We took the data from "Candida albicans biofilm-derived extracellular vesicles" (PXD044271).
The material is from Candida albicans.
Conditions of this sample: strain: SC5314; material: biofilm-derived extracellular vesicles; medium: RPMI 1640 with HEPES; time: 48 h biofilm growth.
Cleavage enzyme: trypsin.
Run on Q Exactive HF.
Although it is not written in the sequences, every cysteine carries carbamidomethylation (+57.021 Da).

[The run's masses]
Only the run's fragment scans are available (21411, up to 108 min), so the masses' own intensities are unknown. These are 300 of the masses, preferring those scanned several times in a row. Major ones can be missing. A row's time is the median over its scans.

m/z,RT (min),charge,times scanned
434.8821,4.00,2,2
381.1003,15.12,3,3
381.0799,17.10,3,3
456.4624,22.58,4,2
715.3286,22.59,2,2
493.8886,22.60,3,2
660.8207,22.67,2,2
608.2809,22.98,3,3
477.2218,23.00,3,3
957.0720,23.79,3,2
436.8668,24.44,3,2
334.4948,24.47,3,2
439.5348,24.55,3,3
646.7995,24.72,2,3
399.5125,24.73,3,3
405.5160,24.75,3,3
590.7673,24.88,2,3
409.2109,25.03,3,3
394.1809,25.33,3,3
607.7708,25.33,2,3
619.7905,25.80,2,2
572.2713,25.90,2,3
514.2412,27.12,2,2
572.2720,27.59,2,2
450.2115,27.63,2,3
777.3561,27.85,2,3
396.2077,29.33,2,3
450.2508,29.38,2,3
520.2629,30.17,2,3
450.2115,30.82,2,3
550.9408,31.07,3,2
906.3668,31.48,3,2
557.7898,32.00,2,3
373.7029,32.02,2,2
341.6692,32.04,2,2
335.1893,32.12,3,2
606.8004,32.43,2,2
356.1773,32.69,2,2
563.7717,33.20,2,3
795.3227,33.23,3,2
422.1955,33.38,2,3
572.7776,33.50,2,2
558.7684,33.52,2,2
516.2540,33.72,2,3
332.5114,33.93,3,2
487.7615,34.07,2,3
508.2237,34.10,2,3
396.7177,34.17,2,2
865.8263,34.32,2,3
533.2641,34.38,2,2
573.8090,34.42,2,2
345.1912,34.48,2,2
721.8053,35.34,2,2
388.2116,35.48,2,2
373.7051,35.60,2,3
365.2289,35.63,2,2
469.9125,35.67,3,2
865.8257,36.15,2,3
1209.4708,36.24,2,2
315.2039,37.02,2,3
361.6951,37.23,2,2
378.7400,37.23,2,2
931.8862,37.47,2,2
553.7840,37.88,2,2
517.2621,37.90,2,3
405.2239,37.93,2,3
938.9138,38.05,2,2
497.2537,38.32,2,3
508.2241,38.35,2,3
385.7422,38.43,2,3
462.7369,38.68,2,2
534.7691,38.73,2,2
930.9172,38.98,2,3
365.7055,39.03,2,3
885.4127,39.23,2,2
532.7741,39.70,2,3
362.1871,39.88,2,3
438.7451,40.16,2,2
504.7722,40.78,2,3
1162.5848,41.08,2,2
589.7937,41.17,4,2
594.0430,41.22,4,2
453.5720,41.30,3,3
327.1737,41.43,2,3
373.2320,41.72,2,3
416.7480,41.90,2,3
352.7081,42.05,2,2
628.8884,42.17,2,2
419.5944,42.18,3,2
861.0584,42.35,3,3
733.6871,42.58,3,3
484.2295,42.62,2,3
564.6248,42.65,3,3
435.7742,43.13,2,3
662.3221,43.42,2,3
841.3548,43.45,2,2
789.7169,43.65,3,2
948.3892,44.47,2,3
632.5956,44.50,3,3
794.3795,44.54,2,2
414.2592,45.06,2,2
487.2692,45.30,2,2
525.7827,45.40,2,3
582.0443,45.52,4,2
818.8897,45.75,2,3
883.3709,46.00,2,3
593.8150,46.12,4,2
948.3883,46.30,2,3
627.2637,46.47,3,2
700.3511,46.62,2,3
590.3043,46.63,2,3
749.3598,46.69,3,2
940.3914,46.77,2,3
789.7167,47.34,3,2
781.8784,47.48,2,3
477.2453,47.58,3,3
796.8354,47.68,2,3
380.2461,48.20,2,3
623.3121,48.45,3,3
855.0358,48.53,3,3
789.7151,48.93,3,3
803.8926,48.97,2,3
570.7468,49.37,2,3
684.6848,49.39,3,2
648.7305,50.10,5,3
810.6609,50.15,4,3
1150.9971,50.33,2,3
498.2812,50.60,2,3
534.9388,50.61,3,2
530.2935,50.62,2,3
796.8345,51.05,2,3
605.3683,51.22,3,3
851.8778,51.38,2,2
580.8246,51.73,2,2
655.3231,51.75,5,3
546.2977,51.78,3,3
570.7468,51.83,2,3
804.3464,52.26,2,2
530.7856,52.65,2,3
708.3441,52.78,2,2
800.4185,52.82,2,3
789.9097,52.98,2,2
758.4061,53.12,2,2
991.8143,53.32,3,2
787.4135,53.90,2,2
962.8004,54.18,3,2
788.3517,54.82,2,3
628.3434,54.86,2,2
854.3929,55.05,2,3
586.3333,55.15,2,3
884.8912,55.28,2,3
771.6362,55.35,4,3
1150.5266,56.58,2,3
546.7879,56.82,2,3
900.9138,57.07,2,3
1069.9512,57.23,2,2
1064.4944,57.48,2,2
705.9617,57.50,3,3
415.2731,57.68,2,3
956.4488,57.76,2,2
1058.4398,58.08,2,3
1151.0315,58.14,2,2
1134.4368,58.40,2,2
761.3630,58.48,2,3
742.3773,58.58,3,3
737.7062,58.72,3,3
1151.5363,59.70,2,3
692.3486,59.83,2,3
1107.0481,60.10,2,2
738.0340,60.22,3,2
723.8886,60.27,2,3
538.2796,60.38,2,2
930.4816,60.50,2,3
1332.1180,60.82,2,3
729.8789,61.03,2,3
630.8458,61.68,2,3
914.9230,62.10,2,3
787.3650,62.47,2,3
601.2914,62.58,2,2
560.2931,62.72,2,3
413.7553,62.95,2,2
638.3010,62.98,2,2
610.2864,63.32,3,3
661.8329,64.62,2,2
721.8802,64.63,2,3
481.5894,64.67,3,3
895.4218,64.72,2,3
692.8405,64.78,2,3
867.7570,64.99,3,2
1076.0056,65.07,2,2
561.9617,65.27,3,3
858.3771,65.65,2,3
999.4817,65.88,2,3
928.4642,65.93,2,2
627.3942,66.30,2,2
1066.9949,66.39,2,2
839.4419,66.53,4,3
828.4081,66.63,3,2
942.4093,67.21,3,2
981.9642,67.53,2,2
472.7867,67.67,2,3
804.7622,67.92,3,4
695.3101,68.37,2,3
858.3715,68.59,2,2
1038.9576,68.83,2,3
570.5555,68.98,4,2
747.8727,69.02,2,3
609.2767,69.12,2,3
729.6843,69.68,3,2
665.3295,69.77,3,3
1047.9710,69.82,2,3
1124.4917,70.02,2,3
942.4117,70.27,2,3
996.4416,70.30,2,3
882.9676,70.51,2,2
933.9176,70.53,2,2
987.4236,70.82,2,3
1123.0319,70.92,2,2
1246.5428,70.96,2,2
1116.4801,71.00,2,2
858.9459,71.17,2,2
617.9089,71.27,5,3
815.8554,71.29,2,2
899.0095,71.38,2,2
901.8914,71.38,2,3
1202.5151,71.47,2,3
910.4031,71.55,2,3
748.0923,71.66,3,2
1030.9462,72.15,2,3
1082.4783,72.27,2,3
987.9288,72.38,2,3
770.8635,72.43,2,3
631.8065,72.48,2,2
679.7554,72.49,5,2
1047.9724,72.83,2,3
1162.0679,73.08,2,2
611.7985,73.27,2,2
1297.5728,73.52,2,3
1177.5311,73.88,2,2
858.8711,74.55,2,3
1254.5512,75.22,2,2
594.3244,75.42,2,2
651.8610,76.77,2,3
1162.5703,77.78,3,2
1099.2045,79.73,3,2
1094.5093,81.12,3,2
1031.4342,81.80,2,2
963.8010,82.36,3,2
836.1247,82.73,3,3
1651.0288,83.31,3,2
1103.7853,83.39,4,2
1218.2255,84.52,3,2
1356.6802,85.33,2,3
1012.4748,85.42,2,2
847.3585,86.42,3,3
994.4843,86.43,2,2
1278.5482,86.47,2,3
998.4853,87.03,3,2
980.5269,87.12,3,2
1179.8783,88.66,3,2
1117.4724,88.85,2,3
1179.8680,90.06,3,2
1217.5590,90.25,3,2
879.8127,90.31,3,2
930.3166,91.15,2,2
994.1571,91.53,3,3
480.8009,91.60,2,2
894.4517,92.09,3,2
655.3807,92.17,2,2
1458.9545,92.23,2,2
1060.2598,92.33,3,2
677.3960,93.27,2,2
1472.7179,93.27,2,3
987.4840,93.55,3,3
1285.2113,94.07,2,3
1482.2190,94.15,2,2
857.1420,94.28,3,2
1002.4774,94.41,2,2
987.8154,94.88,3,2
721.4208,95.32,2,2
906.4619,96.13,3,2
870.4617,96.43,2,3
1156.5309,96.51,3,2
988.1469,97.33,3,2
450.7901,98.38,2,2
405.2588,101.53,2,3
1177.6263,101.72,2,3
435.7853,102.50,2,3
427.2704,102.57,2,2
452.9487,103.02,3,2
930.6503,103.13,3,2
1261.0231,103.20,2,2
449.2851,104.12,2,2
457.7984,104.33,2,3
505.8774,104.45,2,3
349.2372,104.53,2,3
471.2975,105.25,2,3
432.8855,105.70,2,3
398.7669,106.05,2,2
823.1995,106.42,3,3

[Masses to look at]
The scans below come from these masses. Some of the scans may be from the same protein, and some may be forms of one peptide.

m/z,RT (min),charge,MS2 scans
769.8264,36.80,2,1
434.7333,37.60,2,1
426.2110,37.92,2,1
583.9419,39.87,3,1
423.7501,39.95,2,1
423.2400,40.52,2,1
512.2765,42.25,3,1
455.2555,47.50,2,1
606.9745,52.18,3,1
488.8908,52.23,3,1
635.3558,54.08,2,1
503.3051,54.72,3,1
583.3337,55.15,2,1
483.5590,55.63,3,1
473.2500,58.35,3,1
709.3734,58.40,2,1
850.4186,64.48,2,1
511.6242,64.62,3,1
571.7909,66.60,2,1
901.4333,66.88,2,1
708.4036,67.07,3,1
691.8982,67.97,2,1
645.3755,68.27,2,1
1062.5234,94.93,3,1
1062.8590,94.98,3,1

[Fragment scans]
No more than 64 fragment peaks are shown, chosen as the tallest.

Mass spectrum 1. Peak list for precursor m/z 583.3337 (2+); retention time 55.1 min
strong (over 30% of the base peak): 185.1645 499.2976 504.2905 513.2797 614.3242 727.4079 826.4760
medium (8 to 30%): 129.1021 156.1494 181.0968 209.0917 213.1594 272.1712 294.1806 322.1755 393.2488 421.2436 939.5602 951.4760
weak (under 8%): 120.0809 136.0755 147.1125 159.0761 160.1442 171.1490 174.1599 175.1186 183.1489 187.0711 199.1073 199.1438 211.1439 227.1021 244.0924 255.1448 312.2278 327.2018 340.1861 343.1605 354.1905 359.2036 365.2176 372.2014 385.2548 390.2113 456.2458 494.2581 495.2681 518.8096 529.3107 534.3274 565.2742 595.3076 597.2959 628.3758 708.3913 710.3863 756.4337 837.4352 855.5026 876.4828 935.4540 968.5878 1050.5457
Candidates, best first:
  EPIVIDNIPR	0.99
Protein: Isocitrate dehydrogenase [NADP] (IDP2, A0A1D8PS79)
Assignments: 727.4079 (y6), 614.3242 (y5), 826.4760 (y7), 185.1645 (internal IV-CO), 499.2976 (y4), 272.1712 (y2), 421.2436 (b4-H2O), 939.5602 (y8), 213.1594 (internal IV), 209.0917 (b2-H2O), 322.1755 (b3-H2O), 255.1448 (y2-NH3), 199.1073 (a2), 175.1186 (y1), 183.1489 (internal PI-CO), 385.2548 (y3), 534.3274 (b5-H2O), 211.1439 (internal PI), 343.1605 (internal IDN), 710.3863 (y6-NH3), 876.4828 (b8-H2O), 340.1861 (b3), 518.8096 (y9++), 227.1021 (b2), 597.2959 (y5-NH3), 456.2458 (internal IDNI)

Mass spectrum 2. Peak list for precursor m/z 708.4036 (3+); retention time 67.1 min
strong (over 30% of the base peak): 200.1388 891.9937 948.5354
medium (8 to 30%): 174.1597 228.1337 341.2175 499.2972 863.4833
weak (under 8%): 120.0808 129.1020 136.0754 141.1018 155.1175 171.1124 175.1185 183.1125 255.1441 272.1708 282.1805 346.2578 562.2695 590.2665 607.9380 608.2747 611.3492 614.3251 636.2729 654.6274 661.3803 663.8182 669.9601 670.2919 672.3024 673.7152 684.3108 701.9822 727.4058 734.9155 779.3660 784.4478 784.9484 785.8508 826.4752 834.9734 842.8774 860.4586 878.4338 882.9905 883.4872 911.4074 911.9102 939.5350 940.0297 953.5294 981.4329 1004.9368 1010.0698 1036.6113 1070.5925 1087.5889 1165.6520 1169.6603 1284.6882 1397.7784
Compared with scan 1, the neutral mass is about 957.54 Da heavier. Recurring here: scan 1's y1, y2, y4, y5, y6 and y7.
Candidates, best first:
  NILGGTVFREPIVIDNIPR	0.99
Protein: Isocitrate dehydrogenase [NADP] (IDP2, A0A1D8PS79)
Assignments: 948.5354 (y17++), 891.9937 (y16++), 200.1388 (a2), 228.1337 (b2), 499.2972 (y4), 863.4833 (y15++), 341.2175 (b3), 826.4752 (y7), 734.9155 (y12++), 834.9734 (y14++), 727.4058 (y6), 784.9484 (y13++ isotope), 614.3251 (y5), 940.0297 (y17-NH3++), 784.4478 (y13++), 883.4872 (y16-NH3++), 1036.6113 (y9), 272.1708 (y2), 939.5350 (y17-H2O++), 882.9905 (y16-H2O++), 255.1441 (y2-NH3), 120.0808 (F immonium), 171.1124 (internal LG), 1087.5889 (b10), 661.3803 (y11++), 175.1185 (y1), 1165.6520 (y10)

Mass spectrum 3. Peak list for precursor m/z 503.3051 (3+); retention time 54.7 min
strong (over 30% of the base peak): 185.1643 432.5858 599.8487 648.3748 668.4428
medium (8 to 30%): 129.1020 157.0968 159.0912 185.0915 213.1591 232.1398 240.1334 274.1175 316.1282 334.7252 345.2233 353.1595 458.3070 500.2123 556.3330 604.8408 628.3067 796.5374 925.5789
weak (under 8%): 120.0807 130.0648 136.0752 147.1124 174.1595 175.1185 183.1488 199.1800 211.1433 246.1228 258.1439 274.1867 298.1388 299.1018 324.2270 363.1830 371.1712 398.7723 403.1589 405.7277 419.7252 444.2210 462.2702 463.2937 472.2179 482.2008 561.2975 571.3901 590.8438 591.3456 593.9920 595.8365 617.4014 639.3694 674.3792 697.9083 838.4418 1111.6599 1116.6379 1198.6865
Candidates, best first:
  IVPSWEKPIIIGR	0.99
Protein: Isocitrate dehydrogenase [NADP] (IDP2, A0A1D8PS79)
Assignments: 668.4428 (y6), 648.3748 (y11++), 185.1643 (a2), 432.5858 (y11+++), 599.8487 (y10++), 556.3330 (y9++), 796.5374 (y7), 213.1591 (b2), 458.3070 (y4), 925.5789 (y8), 500.2123 (internal PSWE), 345.2233 (y3), 159.0912 (W immonium), 185.0915 (internal PS), 334.7252 (y6++), 628.3067 (internal PSWEK), 353.1595 (internal PSW-H2O), 157.0968 (internal PS-CO), 274.1175 (internal SW), 232.1398 (y2), 240.1334 (internal EK-H2O), 316.1282 (internal WE), 1111.6599 (y9), 571.3901 (y5), 371.1712 (internal PSW), 398.7723 (y7++), 1198.6865 (y10), 639.3694 (y11-H2O++), 175.1185 (y1), 183.1488 (internal PI-CO), 211.1433 (internal PI), 246.1228 (internal SW-CO), 403.1589 (internal SWE), 324.2270 (internal PII), 591.3456 (y10-H2O++ isotope), 697.9083 (y12++), 590.8438 (y10-H2O++), 258.1439 (internal EK), 444.2210 (internal WEK), 463.2937 (y8++)

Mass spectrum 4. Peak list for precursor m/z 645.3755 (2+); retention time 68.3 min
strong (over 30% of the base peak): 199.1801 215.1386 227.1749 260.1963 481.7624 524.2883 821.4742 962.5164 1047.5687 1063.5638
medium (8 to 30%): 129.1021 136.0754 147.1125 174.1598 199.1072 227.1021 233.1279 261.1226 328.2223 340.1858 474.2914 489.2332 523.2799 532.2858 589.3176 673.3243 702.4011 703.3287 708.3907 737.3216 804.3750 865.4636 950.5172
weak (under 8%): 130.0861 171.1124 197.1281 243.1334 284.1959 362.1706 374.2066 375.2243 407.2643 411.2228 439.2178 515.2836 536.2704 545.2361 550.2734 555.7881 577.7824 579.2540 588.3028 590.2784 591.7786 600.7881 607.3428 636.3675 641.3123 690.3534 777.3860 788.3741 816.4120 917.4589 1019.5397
Candidates, best first:
  LITPYLDVDLK	0.90
Protein: Isocitrate dehydrogenase [NADP] (IDP2, A0A1D8PS79)
Assignments: 962.5164 (y8), 199.1801 (a2), 227.1749 (b2), 1063.5638 (y9), 481.7624 (y8++), 260.1963 (y2), 215.1386 (internal IT), 865.4636 (y7), 702.4011 (y6), 532.2858 (y9++), 328.2223 (b3), 129.1021 (y1-H2O), 703.3287 (internal PYLDVD), 199.1072 (internal TP), 589.3176 (y5), 489.2332 (internal PYLD), 474.2914 (y4), 147.1125 (y1), 233.1279 (internal PY-CO), 261.1226 (internal PY), 523.2799 (y9-H2O++), 136.0754 (Y immonium), 171.1124 (internal TP-CO), 588.3028 (internal PYLDV), 407.2643 (b4-H2O), 375.2243 (y3), 197.1281 (internal IT-H2O), 362.1706 (internal TPY), 130.0861 (y1-NH3), 374.2066 (internal PYL), 636.3675 (parent-H2O++)

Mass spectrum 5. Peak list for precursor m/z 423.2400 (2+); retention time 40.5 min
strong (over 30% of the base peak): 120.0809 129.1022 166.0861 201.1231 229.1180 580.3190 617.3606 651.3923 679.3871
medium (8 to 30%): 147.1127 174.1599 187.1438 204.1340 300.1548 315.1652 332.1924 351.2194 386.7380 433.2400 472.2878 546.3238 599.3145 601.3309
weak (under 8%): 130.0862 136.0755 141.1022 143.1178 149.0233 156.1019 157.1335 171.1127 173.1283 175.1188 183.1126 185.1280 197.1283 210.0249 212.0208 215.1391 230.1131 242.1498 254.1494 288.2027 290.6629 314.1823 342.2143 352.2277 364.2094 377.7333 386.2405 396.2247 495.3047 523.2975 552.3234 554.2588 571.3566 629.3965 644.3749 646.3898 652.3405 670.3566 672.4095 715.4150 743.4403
Candidates, best first:
  DLALTQGK	0.99
Protein: Isocitrate dehydrogenase [NADP] (IDP2, A0A1D8PS79)
Assignments: 201.1231 (a2), 129.1022 (y1-H2O), 617.3606 (y6), 229.1180 (b2), 433.2400 (y4), 546.3238 (y5), 147.1127 (y1), 300.1548 (b3), 315.1652 (y3-NH3), 204.1340 (y2), 332.1924 (y3), 314.1823 (y3-H2O), 130.0862 (y1-NH3)

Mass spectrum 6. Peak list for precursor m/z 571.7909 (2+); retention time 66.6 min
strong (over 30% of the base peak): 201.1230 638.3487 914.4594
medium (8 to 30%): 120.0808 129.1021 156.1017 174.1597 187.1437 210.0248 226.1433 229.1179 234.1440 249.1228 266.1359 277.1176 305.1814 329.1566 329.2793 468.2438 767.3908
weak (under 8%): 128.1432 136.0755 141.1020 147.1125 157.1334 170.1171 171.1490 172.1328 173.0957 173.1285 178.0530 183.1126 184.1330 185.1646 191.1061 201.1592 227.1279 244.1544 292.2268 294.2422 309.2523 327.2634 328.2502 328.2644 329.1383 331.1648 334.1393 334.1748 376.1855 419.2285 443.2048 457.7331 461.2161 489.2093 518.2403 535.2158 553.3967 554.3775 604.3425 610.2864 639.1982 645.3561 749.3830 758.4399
Candidates, best first:
  DIFEGLYASK	0.99
Protein: Isocitrate dehydrogenase [NADP] (IDP2, A0A1D8PS79)
Assignments: 201.1230 (a2), 914.4594 (y8), 638.3487 (y6), 120.0808 (F immonium), 767.3908 (y7), 229.1179 (b2), 277.1176 (internal FE), 468.2438 (y4), 129.1021 (y1-H2O), 249.1228 (internal FE-CO), 305.1814 (y3), 234.1440 (y2), 136.0755 (Y immonium), 334.1393 (internal FEG), 749.3830 (y7-H2O), 147.1125 (y1), 334.1748 (internal GLY), 376.1855 (b3), 457.7331 (y8++)

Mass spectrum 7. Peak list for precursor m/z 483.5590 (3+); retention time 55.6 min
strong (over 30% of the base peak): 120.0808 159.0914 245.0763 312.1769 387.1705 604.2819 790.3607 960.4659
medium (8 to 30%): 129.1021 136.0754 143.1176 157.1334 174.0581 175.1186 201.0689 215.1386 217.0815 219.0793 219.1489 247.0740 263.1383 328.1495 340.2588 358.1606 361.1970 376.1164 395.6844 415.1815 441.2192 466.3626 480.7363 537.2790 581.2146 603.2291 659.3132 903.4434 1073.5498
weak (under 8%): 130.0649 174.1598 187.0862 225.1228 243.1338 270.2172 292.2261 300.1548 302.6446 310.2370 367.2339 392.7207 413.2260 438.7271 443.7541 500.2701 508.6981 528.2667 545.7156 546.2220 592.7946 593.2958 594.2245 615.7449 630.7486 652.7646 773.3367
Candidates, best first:
  MDELGIWYEHR	0.99
Protein: Isocitrate dehydrogenase [NADP] (IDP2, A0A1D8PS79)
Assignments: 790.3607 (y5), 604.2819 (y4), 960.4659 (y7), 159.0914 (W immonium), 245.0763 (internal DE), 312.1769 (y2), 387.1705 (y5-NH3++), 441.2192 (y3), 415.1815 (internal DELG), 247.0740 (b2), 175.1186 (y1), 395.6844 (y5++), 136.0754 (Y immonium), 480.7363 (y7++), 217.0815 (internal DE-CO), 537.2790 (y8++), 219.0793 (a2), 903.4434 (y6), 376.1164 (b3), 215.1386 (internal EL-CO), 358.1606 (internal DEL), 1073.5498 (y8), 225.1228 (internal EL-H2O), 546.2220 (b5), 302.6446 (y4++), 243.1338 (internal EL), 593.2958 (y9-H2O++ isotope), 300.1548 (internal ELG), 773.3367 (y5-NH3), 592.7946 (y9-H2O++)

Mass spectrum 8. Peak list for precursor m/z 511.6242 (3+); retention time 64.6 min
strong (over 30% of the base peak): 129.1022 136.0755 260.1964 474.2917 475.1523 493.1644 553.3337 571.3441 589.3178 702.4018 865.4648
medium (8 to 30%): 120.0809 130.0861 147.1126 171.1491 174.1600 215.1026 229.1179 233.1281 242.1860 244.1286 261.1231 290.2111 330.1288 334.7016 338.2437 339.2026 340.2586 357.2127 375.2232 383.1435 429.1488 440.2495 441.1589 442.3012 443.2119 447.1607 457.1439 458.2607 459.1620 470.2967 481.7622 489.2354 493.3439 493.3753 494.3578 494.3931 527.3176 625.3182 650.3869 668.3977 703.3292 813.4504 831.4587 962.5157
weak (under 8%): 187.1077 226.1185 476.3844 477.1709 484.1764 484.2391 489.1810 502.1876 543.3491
Compared with scan 4, the neutral mass is about 243.11 Da heavier. Shared peaks include scan 4's y2, y3, y4, y5, y6, y7, y8 and y8++. Moved by the same mass: that scan's b2 to 470.2967 (b4 here), b3 to 571.3441 (b5 here).
Candidates, best first:
  DKLITPYLDVDLK	0.99
Protein: Isocitrate dehydrogenase [NADP] (IDP2, A0A1D8PS79)
Assignments: 702.4018 (y6), 589.3178 (y5), 260.1964 (y2), 136.0755 (Y immonium), 865.4648 (y7), 571.3441 (b5), 129.1022 (y1-H2O), 553.3337 (b5-H2O), 474.2917 (y4), 233.1281 (internal PY-CO), 147.1126 (y1), 481.7622 (y8++), 831.4587 (b7), 330.1288 (internal DVD), 962.5157 (y8), 375.2232 (y3), 470.2967 (b4), 443.2119 (internal LDVD), 357.2127 (b3), 668.3977 (b6), 339.2026 (b3-H2O), 261.1231 (internal PY), 229.1179 (internal LD), 130.0861 (y1-NH3), 244.1286 (b2), 703.3292 (internal PYLDVD), 813.4504 (b7-H2O), 242.1860 (y2-H2O), 215.1026 (internal DV), 650.3869 (b6-H2O), 334.7016 (b6++), 442.3012 (a4), 489.2354 (internal PYLD), 226.1185 (b2-H2O), 187.1077 (internal DV-CO), 543.3491 (a5)

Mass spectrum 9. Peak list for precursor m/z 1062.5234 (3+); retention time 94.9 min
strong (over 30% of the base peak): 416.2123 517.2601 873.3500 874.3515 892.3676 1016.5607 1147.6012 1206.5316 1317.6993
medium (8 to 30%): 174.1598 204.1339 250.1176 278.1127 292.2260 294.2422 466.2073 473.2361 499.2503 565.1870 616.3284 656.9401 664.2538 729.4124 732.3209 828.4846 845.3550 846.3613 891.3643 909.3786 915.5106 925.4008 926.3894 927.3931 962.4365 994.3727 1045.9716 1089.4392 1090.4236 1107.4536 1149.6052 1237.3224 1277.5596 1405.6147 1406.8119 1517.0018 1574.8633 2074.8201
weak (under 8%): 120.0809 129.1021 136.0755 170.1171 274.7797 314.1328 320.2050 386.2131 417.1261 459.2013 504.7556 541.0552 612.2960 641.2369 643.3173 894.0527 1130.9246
Candidates, best first:
  NYDGDVQSDIVAQGFGSLGLMTSVLVTPDGK at M+2	0.99
Protein: Isocitrate dehydrogenase [NADP] (IDP2, A0A1D8PS79)
Assignments: 517.2601 (y5), 416.2123 (y4), 1147.6012 (y11), 1016.5607 (y10), 1317.6993 (y13), 1206.5316 (b11), 616.3284 (y6), 915.5106 (y9), 729.4124 (y7), 994.3727 (b9), 1107.4536 (b10), 828.4846 (y8), 1277.5596 (b12), 1405.6147 (b13), 278.1127 (b2), 250.1176 (a2), 204.1339 (y2), 664.2538 (b6), 1090.4236 (b10-NH3), 499.2503 (y5-H2O), 1089.4392 (b10-H2O), 565.1870 (b5), 136.0755 (Y immonium), 129.1021 (y1-H2O), 120.0809 (F immonium), 314.1328 (internal TPD)

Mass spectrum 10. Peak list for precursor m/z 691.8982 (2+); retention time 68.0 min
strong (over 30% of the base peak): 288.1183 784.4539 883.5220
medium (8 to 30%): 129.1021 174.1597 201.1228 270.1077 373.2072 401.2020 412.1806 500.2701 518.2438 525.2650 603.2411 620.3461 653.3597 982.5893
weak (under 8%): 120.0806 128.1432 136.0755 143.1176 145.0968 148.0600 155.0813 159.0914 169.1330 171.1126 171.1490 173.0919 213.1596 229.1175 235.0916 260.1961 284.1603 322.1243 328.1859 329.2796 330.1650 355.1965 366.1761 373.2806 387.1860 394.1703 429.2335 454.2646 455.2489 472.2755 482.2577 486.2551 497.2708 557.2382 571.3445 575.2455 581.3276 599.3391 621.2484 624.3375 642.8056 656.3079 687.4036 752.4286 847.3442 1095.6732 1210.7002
Candidates, best first:
  ATDIVVPGAGELKL	0.99
Protein: Isocitrate dehydrogenase [NADP] (IDP2, A0A1D8PS79)
Assignments: 784.4539 (y8), 883.5220 (y9), 288.1183 (b3), 982.5893 (y10), 401.2020 (b4), 500.2701 (b5), 373.2072 (a4), 270.1077 (b3-H2O), 201.1228 (internal DI-CO), 525.2650 (internal PGAGEL), 412.1806 (internal PGAGE), 328.1859 (internal DIV), 472.2755 (a5), 1095.6732 (y11), 599.3391 (b6), 1210.7002 (y12), 687.4036 (y7), 229.1175 (internal DI), 155.0813 (b2-H2O), 482.2577 (b5-H2O), 330.1650 (internal TDI), 173.0919 (b2), 429.2335 (internal TDIV), 213.1596 (internal IV), 581.3276 (b6-H2O), 260.1961 (y2), 145.0968 (a2), 571.3445 (a6), 373.2806 (y3)

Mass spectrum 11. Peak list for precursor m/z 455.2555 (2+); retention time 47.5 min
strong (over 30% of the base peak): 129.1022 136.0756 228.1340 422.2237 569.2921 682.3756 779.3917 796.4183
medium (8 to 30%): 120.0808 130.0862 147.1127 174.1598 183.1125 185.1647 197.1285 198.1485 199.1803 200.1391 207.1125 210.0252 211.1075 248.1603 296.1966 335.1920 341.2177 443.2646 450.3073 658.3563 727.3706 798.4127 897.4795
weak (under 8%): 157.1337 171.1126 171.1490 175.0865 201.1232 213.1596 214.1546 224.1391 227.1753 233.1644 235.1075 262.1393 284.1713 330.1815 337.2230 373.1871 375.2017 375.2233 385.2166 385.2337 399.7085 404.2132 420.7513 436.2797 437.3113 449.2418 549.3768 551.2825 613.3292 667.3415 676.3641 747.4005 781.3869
Candidates, best first:
  LNLFSSTK	0.99
Protein: Isocitrate dehydrogenase [NADP] (IDP2, A0A1D8PS79)
Assignments: 682.3756 (y6), 228.1340 (b2), 796.4183 (y7), 569.2921 (y5), 422.2237 (y4), 129.1022 (y1-H2O), 779.3917 (y7-NH3), 211.1075 (b2-NH3), 147.1127 (y1), 200.1391 (a2), 335.1920 (y3), 248.1603 (y2), 120.0808 (F immonium), 207.1125 (internal FS-CO), 130.0862 (y1-NH3), 341.2177 (b3), 235.1075 (internal FS), 404.2132 (y4-H2O), 375.2017 (internal NLF), 551.2825 (y5-H2O)

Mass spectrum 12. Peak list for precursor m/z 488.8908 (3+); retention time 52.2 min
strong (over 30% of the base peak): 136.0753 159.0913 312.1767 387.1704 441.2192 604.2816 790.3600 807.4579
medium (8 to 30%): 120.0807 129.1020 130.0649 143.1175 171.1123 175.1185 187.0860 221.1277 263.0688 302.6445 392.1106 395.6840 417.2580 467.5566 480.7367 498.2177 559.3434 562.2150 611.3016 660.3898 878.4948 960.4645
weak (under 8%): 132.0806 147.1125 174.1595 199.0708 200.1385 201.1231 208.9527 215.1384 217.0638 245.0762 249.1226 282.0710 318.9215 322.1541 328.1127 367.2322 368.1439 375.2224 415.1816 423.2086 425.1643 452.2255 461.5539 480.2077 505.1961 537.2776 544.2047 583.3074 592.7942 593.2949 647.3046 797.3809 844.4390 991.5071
Against scan 7, the neutral mass is about 16.00 Da heavier. The peaks in common include scan 7's y3, y4, y4++, y5, y5++, y7, y7++ and y8++. Moved by the same mass: that scan's b2 to 263.0688, b3 to 392.1106, b5 to 562.2150.
Candidates, best first:
  M(ox)DELGIWYEHR	0.99
Protein: Isocitrate dehydrogenase [NADP] (IDP2, A0A1D8PS79)
Assignments: 604.2816 (y4), 159.0913 (W immonium), 790.3600 (y5), 312.1767 (y2), 441.2192 (y3), 387.1704 (y5-NH3++), 136.0753 (Y immonium), 143.1175 (internal LG-CO), 395.6840 (y5++), 175.1185 (y1), 611.3016 (b6-CH4SO), 498.2177 (b5-CH4SO), 480.7367 (y7++), 302.6445 (y4++), 171.1123 (internal LG), 263.0688 (b2), 562.2150 (b5), 392.1106 (b3), 960.4645 (y7), 467.5566 (parent-CH4SO+++), 537.2776 (y8++), 328.1127 (b3-CH4SO), 415.1816 (internal DELG), 797.3809 (b7-CH4SO), 423.2086 (y3-H2O), 199.0708 (b2-CH4SO), 544.2047 (b5-H2O), 452.2255 (y6++), 505.1961 (b4), 593.2949 (y9-H2O++ isotope), 245.0762 (internal DE), 592.7942 (y9-H2O++)

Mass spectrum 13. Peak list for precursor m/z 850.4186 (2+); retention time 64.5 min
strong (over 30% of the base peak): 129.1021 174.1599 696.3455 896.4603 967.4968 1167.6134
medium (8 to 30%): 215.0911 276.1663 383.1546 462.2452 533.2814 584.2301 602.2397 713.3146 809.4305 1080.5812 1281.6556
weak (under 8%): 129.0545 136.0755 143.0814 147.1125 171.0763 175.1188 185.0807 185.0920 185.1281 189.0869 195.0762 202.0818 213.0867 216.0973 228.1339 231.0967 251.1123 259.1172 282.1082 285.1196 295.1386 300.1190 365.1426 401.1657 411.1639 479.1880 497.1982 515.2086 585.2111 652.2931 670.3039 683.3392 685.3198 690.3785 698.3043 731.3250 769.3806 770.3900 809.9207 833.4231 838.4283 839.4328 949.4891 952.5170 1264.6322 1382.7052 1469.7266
Candidates, best first:
  ETSTNSIASIYAWTR	0.99
Protein: Isocitrate dehydrogenase [NADP] (IDP2, A0A1D8PS79)
Assignments: 967.4968 (y8), 896.4603 (y7), 1167.6134 (y10), 696.3455 (y5), 1080.5812 (y9), 1281.6556 (y11), 809.4305 (y6), 533.2814 (y4), 462.2452 (y3), 602.2397 (b6-H2O), 276.1663 (y2), 1382.7052 (y12), 231.0967 (b2), 300.1190 (b3-H2O), 401.1657 (b4-H2O), 175.1188 (y1), 515.2086 (b5-H2O), 1469.7266 (y13), 213.0867 (b2-H2O), 185.1281 (internal IA), 216.0973 (internal TN), 1264.6322 (y11-NH3), 202.0818 (internal NS), 683.3392 (y12-NH3++), 949.4891 (y8-H2O), 189.0869 (internal TS), 136.0755 (Y immonium), 171.0763 (internal TS-H2O)

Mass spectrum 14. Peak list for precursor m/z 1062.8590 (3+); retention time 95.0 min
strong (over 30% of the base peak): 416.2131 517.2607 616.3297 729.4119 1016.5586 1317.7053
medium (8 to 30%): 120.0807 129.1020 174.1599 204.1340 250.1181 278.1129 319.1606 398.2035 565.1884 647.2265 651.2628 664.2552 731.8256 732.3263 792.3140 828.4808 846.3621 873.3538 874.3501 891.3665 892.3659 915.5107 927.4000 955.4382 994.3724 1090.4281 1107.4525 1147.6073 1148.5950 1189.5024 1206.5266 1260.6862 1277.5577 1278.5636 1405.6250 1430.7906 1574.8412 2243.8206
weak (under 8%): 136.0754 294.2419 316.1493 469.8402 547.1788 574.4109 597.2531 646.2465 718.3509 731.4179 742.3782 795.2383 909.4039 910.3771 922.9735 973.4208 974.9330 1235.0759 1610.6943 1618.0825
Candidates, best first:
  NYDGDVQSDIVAQGFGSLGLMTSVLVTPDGK at M+3	0.99
Protein: Isocitrate dehydrogenase [NADP] (IDP2, A0A1D8PS79)
Assignments: 416.2131 (y4), 517.2607 (y5), 1317.7053 (y13), 729.4119 (y7), 1016.5586 (y10), 616.3297 (y6), 1206.5266 (b11), 1147.6073 (y11), 915.5107 (y9), 204.1340 (y2), 1107.4525 (b10), 664.2552 (b6), 994.3724 (b9), 828.4808 (y8), 398.2035 (y4-H2O), 250.1181 (a2), 129.1020 (y1-H2O), 647.2265 (b6-NH3), 565.1884 (b5), 1260.6862 (y12), 1278.5636 (b12 isotope), 792.3140 (b7), 120.0807 (F immonium), 1277.5577 (b12), 1189.5024 (b11-NH3), 278.1129 (b2), 1574.8412 (y16), 1405.6250 (b13), 1430.7906 (y14), 319.1606 (y3), 1090.4281 (b10-NH3), 136.0754 (Y immonium), 316.1493 (internal SDI), 547.1788 (b5-H2O), 646.2465 (b6-H2O)

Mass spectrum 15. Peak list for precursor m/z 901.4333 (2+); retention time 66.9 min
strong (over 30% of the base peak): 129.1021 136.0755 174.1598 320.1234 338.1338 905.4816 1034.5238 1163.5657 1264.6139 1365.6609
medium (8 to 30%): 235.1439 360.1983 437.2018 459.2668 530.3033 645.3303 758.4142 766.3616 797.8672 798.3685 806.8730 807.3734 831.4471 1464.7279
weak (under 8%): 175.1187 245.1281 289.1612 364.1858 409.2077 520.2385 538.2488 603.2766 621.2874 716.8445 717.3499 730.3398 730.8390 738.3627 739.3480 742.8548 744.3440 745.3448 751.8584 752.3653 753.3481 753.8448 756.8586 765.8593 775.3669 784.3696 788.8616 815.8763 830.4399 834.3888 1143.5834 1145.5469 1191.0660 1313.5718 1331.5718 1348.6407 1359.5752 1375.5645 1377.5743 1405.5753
Candidates, best first:
  SSYVTTEEFIDAVANR	0.99
Protein: Isocitrate dehydrogenase [NADP] (IDP2, A0A1D8PS79)
Assignments: 1365.6609 (y12), 320.1234 (b3-H2O), 136.0755 (Y immonium), 1264.6139 (y11), 338.1338 (b3), 1034.5238 (y9), 905.4816 (y8), 1163.5657 (y10), 645.3303 (y6), 360.1983 (y3), 530.3033 (y5), 758.4142 (y7), 437.2018 (b4), 1464.7279 (y13), 459.2668 (y4), 409.2077 (a4), 289.1612 (y2), 175.1187 (y1), 538.2488 (b5), 520.2385 (b5-H2O), 621.2874 (b6-H2O), 1145.5469 (y10-H2O), 364.1858 (internal YVT), 1348.6407 (y12-NH3)

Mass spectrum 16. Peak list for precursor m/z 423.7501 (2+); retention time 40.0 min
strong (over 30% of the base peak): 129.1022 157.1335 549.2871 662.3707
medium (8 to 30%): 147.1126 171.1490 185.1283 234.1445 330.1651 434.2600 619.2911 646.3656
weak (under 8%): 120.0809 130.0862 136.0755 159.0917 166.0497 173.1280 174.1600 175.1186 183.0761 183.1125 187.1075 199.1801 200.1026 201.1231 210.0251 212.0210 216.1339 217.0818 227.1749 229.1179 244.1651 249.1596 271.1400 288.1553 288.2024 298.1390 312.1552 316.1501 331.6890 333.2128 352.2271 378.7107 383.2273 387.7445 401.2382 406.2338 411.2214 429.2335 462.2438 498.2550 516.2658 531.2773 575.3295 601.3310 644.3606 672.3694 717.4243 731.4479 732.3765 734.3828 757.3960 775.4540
Candidates, best first:
  AIIDTVSK	0.99
Protein: a variant or close relative of Isocitrate dehydrogenase [NADP] (IDP2, A0A1D8PS79)
Assignments: 662.3707 (y6), 157.1335 (a2), 549.2871 (y5), 129.1022 (y1-H2O), 234.1445 (y2), 185.1283 (b2), 434.2600 (y4), 330.1651 (internal IDT), 147.1126 (y1), 199.1801 (internal II-CO), 312.1552 (internal IDT-H2O), 333.2128 (y3), 201.1231 (internal TV), 229.1179 (internal ID), 775.4540 (y7), 173.1280 (internal TV-CO), 644.3606 (y6-H2O), 216.1339 (y2-H2O), 130.0862 (y1-NH3), 531.2773 (y5-H2O), 217.0818 (internal DT), 331.6890 (y6++), 429.2335 (internal IDTV), 183.1125 (internal TV-H2O), 187.1075 (internal VS), 288.1553 (internal TVS), 298.1390 (internal DTV-H2O), 227.1749 (internal II), 316.1501 (internal DTV)

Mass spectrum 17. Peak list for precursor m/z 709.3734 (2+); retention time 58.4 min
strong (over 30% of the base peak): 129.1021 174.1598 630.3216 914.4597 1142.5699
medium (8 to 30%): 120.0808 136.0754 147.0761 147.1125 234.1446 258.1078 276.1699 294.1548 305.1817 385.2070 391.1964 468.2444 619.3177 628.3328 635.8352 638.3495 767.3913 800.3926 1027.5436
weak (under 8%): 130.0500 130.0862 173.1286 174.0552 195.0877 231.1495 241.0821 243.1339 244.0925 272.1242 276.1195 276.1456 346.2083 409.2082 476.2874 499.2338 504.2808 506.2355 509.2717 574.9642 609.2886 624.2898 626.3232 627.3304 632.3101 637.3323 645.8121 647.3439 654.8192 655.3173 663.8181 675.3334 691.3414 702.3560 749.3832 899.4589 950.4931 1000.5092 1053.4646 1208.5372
Compared with scan 6, the neutral mass is about 275.16 Da heavier. The peaks in common include that scan's y1, y2, y3, y4, y6, y7 and y8. Moved by the same mass: scan 6's b2 to 504.2808 (b4 here).
Candidates, best first:
  FKDIFEGLYASK	0.99
Protein: Isocitrate dehydrogenase [NADP] (IDP2, A0A1D8PS79)
Assignments: 129.1021 (y1-H2O), 1142.5699 (y10), 914.4597 (y8), 391.1964 (b3), 276.1699 (b2), 767.3913 (y7), 635.8352 (y11++), 638.3495 (y6), 1027.5436 (y9), 468.2444 (y4), 136.0754 (Y immonium), 120.0808 (F immonium), 234.1446 (y2), 305.1817 (y3), 147.1125 (y1), 504.2808 (b4), 476.2874 (a4), 130.0862 (y1-NH3), 749.3832 (y7-H2O), 950.4931 (b8)

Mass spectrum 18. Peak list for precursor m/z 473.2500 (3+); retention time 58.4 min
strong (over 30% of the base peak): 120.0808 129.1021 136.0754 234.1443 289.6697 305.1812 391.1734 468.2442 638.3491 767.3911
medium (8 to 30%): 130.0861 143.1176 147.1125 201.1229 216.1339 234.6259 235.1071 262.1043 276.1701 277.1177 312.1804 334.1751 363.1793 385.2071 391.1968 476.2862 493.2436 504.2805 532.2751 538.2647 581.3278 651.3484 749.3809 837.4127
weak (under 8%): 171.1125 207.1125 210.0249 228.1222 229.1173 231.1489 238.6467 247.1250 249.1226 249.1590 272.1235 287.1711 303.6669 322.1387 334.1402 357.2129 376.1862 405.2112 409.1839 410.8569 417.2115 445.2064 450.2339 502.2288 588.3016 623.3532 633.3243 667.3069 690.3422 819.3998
The same neutral mass as scan 17, in a different charge state and at about the same time. Recurring here: that scan's b3, b4, y1, y2, y3, y4, y6 and y7.
Candidates, best first:
  FKDIFEGLYASK	0.99
Protein: Isocitrate dehydrogenase [NADP] (IDP2, A0A1D8PS79)
Assignments: 120.0808 (F immonium), 468.2442 (y4), 638.3491 (y6), 305.1812 (y3), 234.1443 (y2), 136.0754 (Y immonium), 129.1021 (y1-H2O), 767.3911 (y7), 504.2805 (b4), 749.3809 (y7-H2O), 391.1968 (b3), 837.4127 (b7), 651.3484 (b5), 147.1125 (y1), 143.1176 (internal GL-CO), 581.3278 (y5), 334.1751 (internal GLY), 476.2862 (a4), 201.1229 (internal DI-CO), 276.1701 (b2), 216.1339 (y2-H2O), 235.1071 (internal YA), 277.1177 (internal FE), 234.6259 (y4++), 130.0861 (y1-NH3), 376.1862 (internal DIF), 207.1125 (internal YA-CO), 229.1173 (internal DI), 171.1125 (internal GL), 405.2112 (internal GLYA), 450.2339 (y4-H2O), 623.3532 (a5), 819.3998 (b7-H2O), 357.2129 (internal KDI), 322.1387 (internal YAS), 287.1711 (y3-H2O), 249.1226 (internal FE-CO), 334.1402 (internal FEG)

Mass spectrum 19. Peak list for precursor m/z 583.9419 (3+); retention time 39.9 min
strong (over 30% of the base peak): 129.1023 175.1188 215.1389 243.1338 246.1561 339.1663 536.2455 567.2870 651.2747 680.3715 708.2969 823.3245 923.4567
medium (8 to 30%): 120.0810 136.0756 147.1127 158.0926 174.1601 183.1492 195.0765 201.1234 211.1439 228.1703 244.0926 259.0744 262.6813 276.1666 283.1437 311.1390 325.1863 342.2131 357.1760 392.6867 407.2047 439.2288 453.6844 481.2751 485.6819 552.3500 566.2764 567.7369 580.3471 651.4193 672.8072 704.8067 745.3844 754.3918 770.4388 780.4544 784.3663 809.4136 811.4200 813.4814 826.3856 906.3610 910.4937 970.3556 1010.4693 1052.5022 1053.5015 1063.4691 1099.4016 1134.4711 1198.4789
Candidates, best first:
  VKNPIVEM(ox)DGDEMTR	0.99
Protein: Isocitrate dehydrogenase [NADP] (IDP2, A0A1D8PS79)
Assignments: 175.1188 (y1), 823.3245 (y7), 708.2969 (y6), 536.2455 (y4), 651.2747 (y5), 228.1703 (b2), 407.2047 (y3), 342.2131 (b3), 325.1863 (b3-NH3), 552.3500 (b5), 651.4193 (b6), 970.3556 (y8), 1099.4016 (y9), 276.1666 (y2), 211.1439 (b2-NH3), 1134.4711 (y10-CH4SO), 906.3610 (y8-CH4SO), 453.6844 (y8-CH4SO++), 672.8072 (y12-CH4SO++), 780.4544 (b7), 704.8067 (y12++), 1198.4789 (y10), 485.6819 (y8++), 158.0926 (y1-NH3)

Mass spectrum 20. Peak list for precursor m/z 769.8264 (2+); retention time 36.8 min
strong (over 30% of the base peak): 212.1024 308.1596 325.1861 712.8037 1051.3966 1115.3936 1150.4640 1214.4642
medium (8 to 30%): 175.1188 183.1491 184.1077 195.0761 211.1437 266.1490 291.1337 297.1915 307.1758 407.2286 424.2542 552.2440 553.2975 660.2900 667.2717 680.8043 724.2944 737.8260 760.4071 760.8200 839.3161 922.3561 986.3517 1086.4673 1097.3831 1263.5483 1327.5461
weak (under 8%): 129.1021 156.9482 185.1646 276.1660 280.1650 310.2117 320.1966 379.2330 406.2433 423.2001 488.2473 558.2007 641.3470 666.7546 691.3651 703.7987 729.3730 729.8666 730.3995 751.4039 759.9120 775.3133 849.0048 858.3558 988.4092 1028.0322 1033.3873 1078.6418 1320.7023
Candidates, best first:
  NPIVEM(ox)DGDEM(ox)TR	0.99
Protein: Isocitrate dehydrogenase [NADP] (IDP2, A0A1D8PS79)
Assignments: 325.1861 (b3), 1214.4642 (y10), 1115.3936 (y9), 1150.4640 (y10-CH4SO), 1051.3966 (y9-CH4SO), 308.1596 (b3-NH3), 712.8037 (y12++), 212.1024 (b2), 986.3517 (y8), 724.2944 (y6), 839.3161 (y7), 424.2542 (b4), 922.3561 (y8-CH4SO), 1327.5461 (y11), 307.1758 (b3-H2O), 211.1437 (internal PI), 552.2440 (y4), 407.2286 (b4-NH3), 175.1188 (y1), 680.8043 (y12-CH4SO++), 553.2975 (b5), 1263.5483 (y11-CH4SO), 760.8200 (parent-H2O++), 184.1077 (a2), 660.2900 (y6-CH4SO), 1097.3831 (y9-H2O), 183.1491 (internal PI-CO), 195.0761 (b2-NH3), 737.8260 (parent-CH4SO++), 297.1915 (a3), 667.2717 (y5), 558.2007 (y9++), 310.2117 (internal PIV), 276.1660 (y2), 423.2001 (y3), 488.2473 (y4-CH4SO), 703.7987 (y12-H2O++), 406.2433 (b4-H2O)

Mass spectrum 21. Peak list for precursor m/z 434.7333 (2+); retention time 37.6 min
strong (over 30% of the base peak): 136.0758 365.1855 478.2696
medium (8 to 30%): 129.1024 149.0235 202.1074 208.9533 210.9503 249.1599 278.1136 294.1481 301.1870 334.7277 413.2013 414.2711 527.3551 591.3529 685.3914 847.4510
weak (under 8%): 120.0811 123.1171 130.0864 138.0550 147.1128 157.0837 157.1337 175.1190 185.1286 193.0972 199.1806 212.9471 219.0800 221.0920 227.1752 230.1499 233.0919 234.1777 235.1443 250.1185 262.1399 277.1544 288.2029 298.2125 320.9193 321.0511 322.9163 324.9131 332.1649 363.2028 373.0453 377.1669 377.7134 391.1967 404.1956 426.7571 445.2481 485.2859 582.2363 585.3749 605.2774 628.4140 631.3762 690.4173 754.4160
Candidates, best first:
  GGYIIAM(ox)K	0.99
Protein: Isocitrate dehydrogenase [NADP] (IDP2, A0A1D8PS79)
Assignments: 136.0758 (Y immonium), 478.2696 (y4), 365.1855 (y3), 591.3529 (y5), 278.1136 (b3), 414.2711 (y4-CH4SO), 527.3551 (y5-CH4SO), 294.1481 (y2), 249.1599 (internal YI-CO), 129.1024 (y1-H2O), 301.1870 (y3-CH4SO), 147.1128 (y1), 363.2028 (a4), 391.1967 (b4), 230.1499 (y2-CH4SO), 193.0972 (internal GY-CO), 130.0864 (y1-NH3), 277.1544 (internal YI), 332.1649 (internal IAM(ox)), 219.0800 (internal AM(ox)), 754.4160 (y6), 690.4173 (y6-CH4SO), 377.7134 (y6++), 199.1806 (internal II-CO), 298.2125 (internal IIA), 221.0920 (internal GY), 250.1185 (a3), 445.2481 (internal IIAM(ox)), 185.1286 (internal IA), 157.1337 (internal IA-CO), 227.1752 (internal II)

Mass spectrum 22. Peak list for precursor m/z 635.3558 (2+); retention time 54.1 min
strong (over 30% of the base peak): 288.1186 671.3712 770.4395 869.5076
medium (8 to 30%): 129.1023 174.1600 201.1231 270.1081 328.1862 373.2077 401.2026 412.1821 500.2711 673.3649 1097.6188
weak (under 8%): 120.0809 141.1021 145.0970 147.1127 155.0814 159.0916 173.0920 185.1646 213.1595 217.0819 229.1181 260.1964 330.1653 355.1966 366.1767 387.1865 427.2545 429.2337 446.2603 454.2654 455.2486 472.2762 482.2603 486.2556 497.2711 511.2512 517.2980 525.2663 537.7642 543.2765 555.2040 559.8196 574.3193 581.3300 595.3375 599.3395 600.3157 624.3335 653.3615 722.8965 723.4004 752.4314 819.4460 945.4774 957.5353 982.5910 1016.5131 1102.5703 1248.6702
Relative to scan 10, the neutral mass is about 113.08 Da lighter. Shared peaks include scan 10's b2, b3, b4, b5 and b6. Moved by the same mass: that scan's y2 to 147.1127 (y1 here), y3 to 260.1964 (y2 here), y7 to 574.3193 (y6 here), y8 to 671.3712 (y7 here), y9 to 770.4395 (y8 here).
Candidates, best first:
  ATDIVVPGAGELK	0.99
Protein: Isocitrate dehydrogenase [NADP] (IDP2, A0A1D8PS79)
Assignments: 671.3712 (y7), 770.4395 (y8), 869.5076 (y9), 288.1186 (b3), 270.1081 (b3-H2O), 373.2077 (a4), 401.2026 (b4), 500.2711 (b5), 129.1023 (y1-H2O), 201.1231 (internal DI-CO), 1097.6188 (y11), 412.1821 (internal PGAGE), 328.1862 (internal DIV), 472.2762 (a5), 525.2663 (internal PGAGEL), 574.3193 (y6), 155.0814 (b2-H2O), 229.1181 (internal DI), 982.5910 (y10), 653.3615 (y7-H2O), 145.0970 (a2), 173.0920 (b2), 482.2603 (b5-H2O), 330.1653 (internal TDI), 213.1595 (internal IV), 446.2603 (y4), 185.1646 (internal IV-CO), 429.2337 (y4-NH3), 599.3395 (b6), 260.1964 (y2), 517.2980 (y5), 427.2545 (internal DIVV), 147.1127 (y1), 752.4314 (y8-H2O), 217.0819 (internal TD), 581.3300 (b6-H2O)

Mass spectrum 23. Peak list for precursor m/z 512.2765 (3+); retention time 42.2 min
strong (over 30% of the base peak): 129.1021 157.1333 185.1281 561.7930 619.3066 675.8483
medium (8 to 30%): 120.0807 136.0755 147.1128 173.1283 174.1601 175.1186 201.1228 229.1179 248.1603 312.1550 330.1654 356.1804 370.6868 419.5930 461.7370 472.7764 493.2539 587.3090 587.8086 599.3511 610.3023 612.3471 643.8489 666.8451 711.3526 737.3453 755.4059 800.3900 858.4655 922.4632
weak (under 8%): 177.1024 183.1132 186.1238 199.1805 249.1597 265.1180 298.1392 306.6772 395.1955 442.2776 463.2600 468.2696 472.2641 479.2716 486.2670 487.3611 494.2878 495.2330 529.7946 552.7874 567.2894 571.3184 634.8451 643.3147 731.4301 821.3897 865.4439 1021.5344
Candidates, best first:
  AIIDTVGKDNIM(ox)TK	0.99
Protein: Isocitrate dehydrogenase [NADP] (IDP2, A0A1D8PS79)
Assignments: 157.1333 (a2), 675.8483 (y12++), 619.3066 (y11++), 561.7930 (y10++), 185.1281 (b2), 129.1021 (y1-H2O), 922.4632 (y8), 643.8489 (y12-CH4SO++), 201.1228 (internal TV), 173.1283 (internal TV-CO), 858.4655 (y8-CH4SO), 229.1179 (internal ID), 330.1654 (internal IDT), 737.3453 (y6), 587.8086 (y11-CH4SO++ isotope), 248.1603 (y2), 666.8451 (y12-H2O++), 587.3090 (y11-CH4SO++), 610.3023 (y11-H2O++), 312.1550 (internal IDT-H2O), 147.1128 (y1), 461.7370 (y8++), 865.4439 (y7), 529.7946 (y10-CH4SO++), 395.1955 (y3), 1021.5344 (y9), 183.1132 (internal TV-H2O), 552.7874 (y10-H2O++), 186.1238 (internal GK)

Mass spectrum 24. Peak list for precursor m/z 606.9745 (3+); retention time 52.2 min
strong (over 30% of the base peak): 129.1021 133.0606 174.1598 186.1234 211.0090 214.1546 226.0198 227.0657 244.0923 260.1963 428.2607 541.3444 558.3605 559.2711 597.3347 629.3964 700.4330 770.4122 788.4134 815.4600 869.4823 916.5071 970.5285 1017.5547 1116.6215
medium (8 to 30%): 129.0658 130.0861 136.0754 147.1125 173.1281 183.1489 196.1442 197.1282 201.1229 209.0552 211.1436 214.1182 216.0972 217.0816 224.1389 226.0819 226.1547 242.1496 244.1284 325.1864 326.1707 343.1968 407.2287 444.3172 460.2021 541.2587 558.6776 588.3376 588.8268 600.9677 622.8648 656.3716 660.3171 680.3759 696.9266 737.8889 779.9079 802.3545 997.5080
Candidates, best first:
  DQTDDKVTTDAANAILK	0.99
Protein: Isocitrate dehydrogenase [NADP] (IDP2, A0A1D8PS79)
Assignments: 244.0923 (b2), 129.1021 (y1-H2O), 1017.5547 (y10), 788.4134 (y15++), 815.4600 (y8), 700.4330 (y7), 629.3964 (y6), 916.5071 (y9), 227.0657 (b2-NH3), 558.3605 (y5), 260.1963 (y2), 1116.6215 (y11), 147.1125 (y1), 680.3759 (y13++), 226.0819 (b2-H2O), 737.8889 (y14++), 244.1284 (internal DK), 802.3545 (b7), 217.0816 (internal TD), 460.2021 (internal TDDK), 130.0861 (y1-NH3), 444.3172 (y4), 622.8648 (y12++), 173.1281 (internal VT-CO), 343.1968 (internal DKV), 201.1229 (internal VT), 216.0972 (a2), 600.9677 (parent-H2O+++)

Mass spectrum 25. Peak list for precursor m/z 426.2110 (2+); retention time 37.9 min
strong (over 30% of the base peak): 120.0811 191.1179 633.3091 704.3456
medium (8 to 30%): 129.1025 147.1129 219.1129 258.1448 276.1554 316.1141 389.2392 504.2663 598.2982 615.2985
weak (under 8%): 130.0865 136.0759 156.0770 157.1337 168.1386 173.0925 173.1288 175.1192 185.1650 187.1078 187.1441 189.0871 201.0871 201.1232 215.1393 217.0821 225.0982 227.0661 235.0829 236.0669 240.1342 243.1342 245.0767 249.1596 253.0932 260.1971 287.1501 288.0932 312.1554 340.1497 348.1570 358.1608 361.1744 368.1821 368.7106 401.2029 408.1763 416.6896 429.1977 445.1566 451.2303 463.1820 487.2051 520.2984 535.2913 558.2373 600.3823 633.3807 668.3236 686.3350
Candidates, best first:
  FAEDLEK	0.99
Protein: Isocitrate dehydrogenase [NADP] (IDP2, A0A1D8PS79)
Assignments: 120.0811 (F immonium), 704.3456 (y6), 633.3091 (y5), 191.1179 (a2), 504.2663 (y4), 219.1129 (b2), 389.2392 (y3), 147.1129 (y1), 316.1141 (internal AED), 258.1448 (y2-H2O), 615.2985 (y5-H2O), 276.1554 (y2), 129.1025 (y1-H2O), 358.1608 (internal EDL), 130.0865 (y1-NH3), 245.0767 (internal ED), 429.1977 (internal AEDL), 201.0871 (internal AE), 340.1497 (internal EDL-H2O), 487.2051 (internal EDLE), 243.1342 (internal LE), 215.1393 (internal LE-CO), 686.3350 (y6-H2O), 348.1570 (b3), 173.0925 (internal AE-CO), 217.0821 (internal ED-CO), 227.0661 (internal ED-H2O), 463.1820 (b4)

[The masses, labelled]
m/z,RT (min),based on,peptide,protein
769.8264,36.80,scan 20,NPIVEM(ox)DGDEM(ox)TR,IDP2
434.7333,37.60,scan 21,GGYIIAM(ox)K,IDP2
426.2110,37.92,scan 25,FAEDLEK,IDP2
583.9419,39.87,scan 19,VKNPIVEM(ox)DGDEMTR,IDP2
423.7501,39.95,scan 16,AIIDTVSK,a variant or close relative of IDP2
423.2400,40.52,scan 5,DLALTQGK,IDP2
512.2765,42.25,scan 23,AIIDTVGKDNIM(ox)TK,IDP2
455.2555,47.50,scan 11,LNLFSSTK,IDP2
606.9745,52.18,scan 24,DQTDDKVTTDAANAILK,IDP2
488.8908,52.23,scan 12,M(ox)DELGIWYEHR,IDP2
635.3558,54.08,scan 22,ATDIVVPGAGELK,IDP2
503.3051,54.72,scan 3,IVPSWEKPIIIGR,IDP2
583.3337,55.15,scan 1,EPIVIDNIPR,IDP2
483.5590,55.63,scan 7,MDELGIWYEHR,IDP2
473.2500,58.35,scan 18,FKDIFEGLYASK,IDP2
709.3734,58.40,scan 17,FKDIFEGLYASK,IDP2
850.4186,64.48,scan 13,ETSTNSIASIYAWTR,IDP2
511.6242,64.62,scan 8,DKLITPYLDVDLK,IDP2
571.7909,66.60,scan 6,DIFEGLYASK,IDP2
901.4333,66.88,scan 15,SSYVTTEEFIDAVANR,IDP2
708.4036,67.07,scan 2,NILGGTVFREPIVIDNIPR,IDP2
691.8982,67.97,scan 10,ATDIVVPGAGELKL,IDP2
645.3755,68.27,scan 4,LITPYLDVDLK,IDP2
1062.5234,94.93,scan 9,NYDGDVQSDIVAQGFGSLGLMTSVLVTPDGK at M+2,IDP2
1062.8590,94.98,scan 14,NYDGDVQSDIVAQGFGSLGLMTSVLVTPDGK at M+3,IDP2

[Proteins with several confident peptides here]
- Scans 1, 2, 3, 4, 5, 6, 7, 8, 9, 10, 11, 12, 13, 14, 15, 16, 17, 18, 19, 20, 21, 22, 23, 24 and 25: 22 peptides of Isocitrate dehydrogenase [NADP] (IDP2, A0A1D8PS79) or of its close relatives.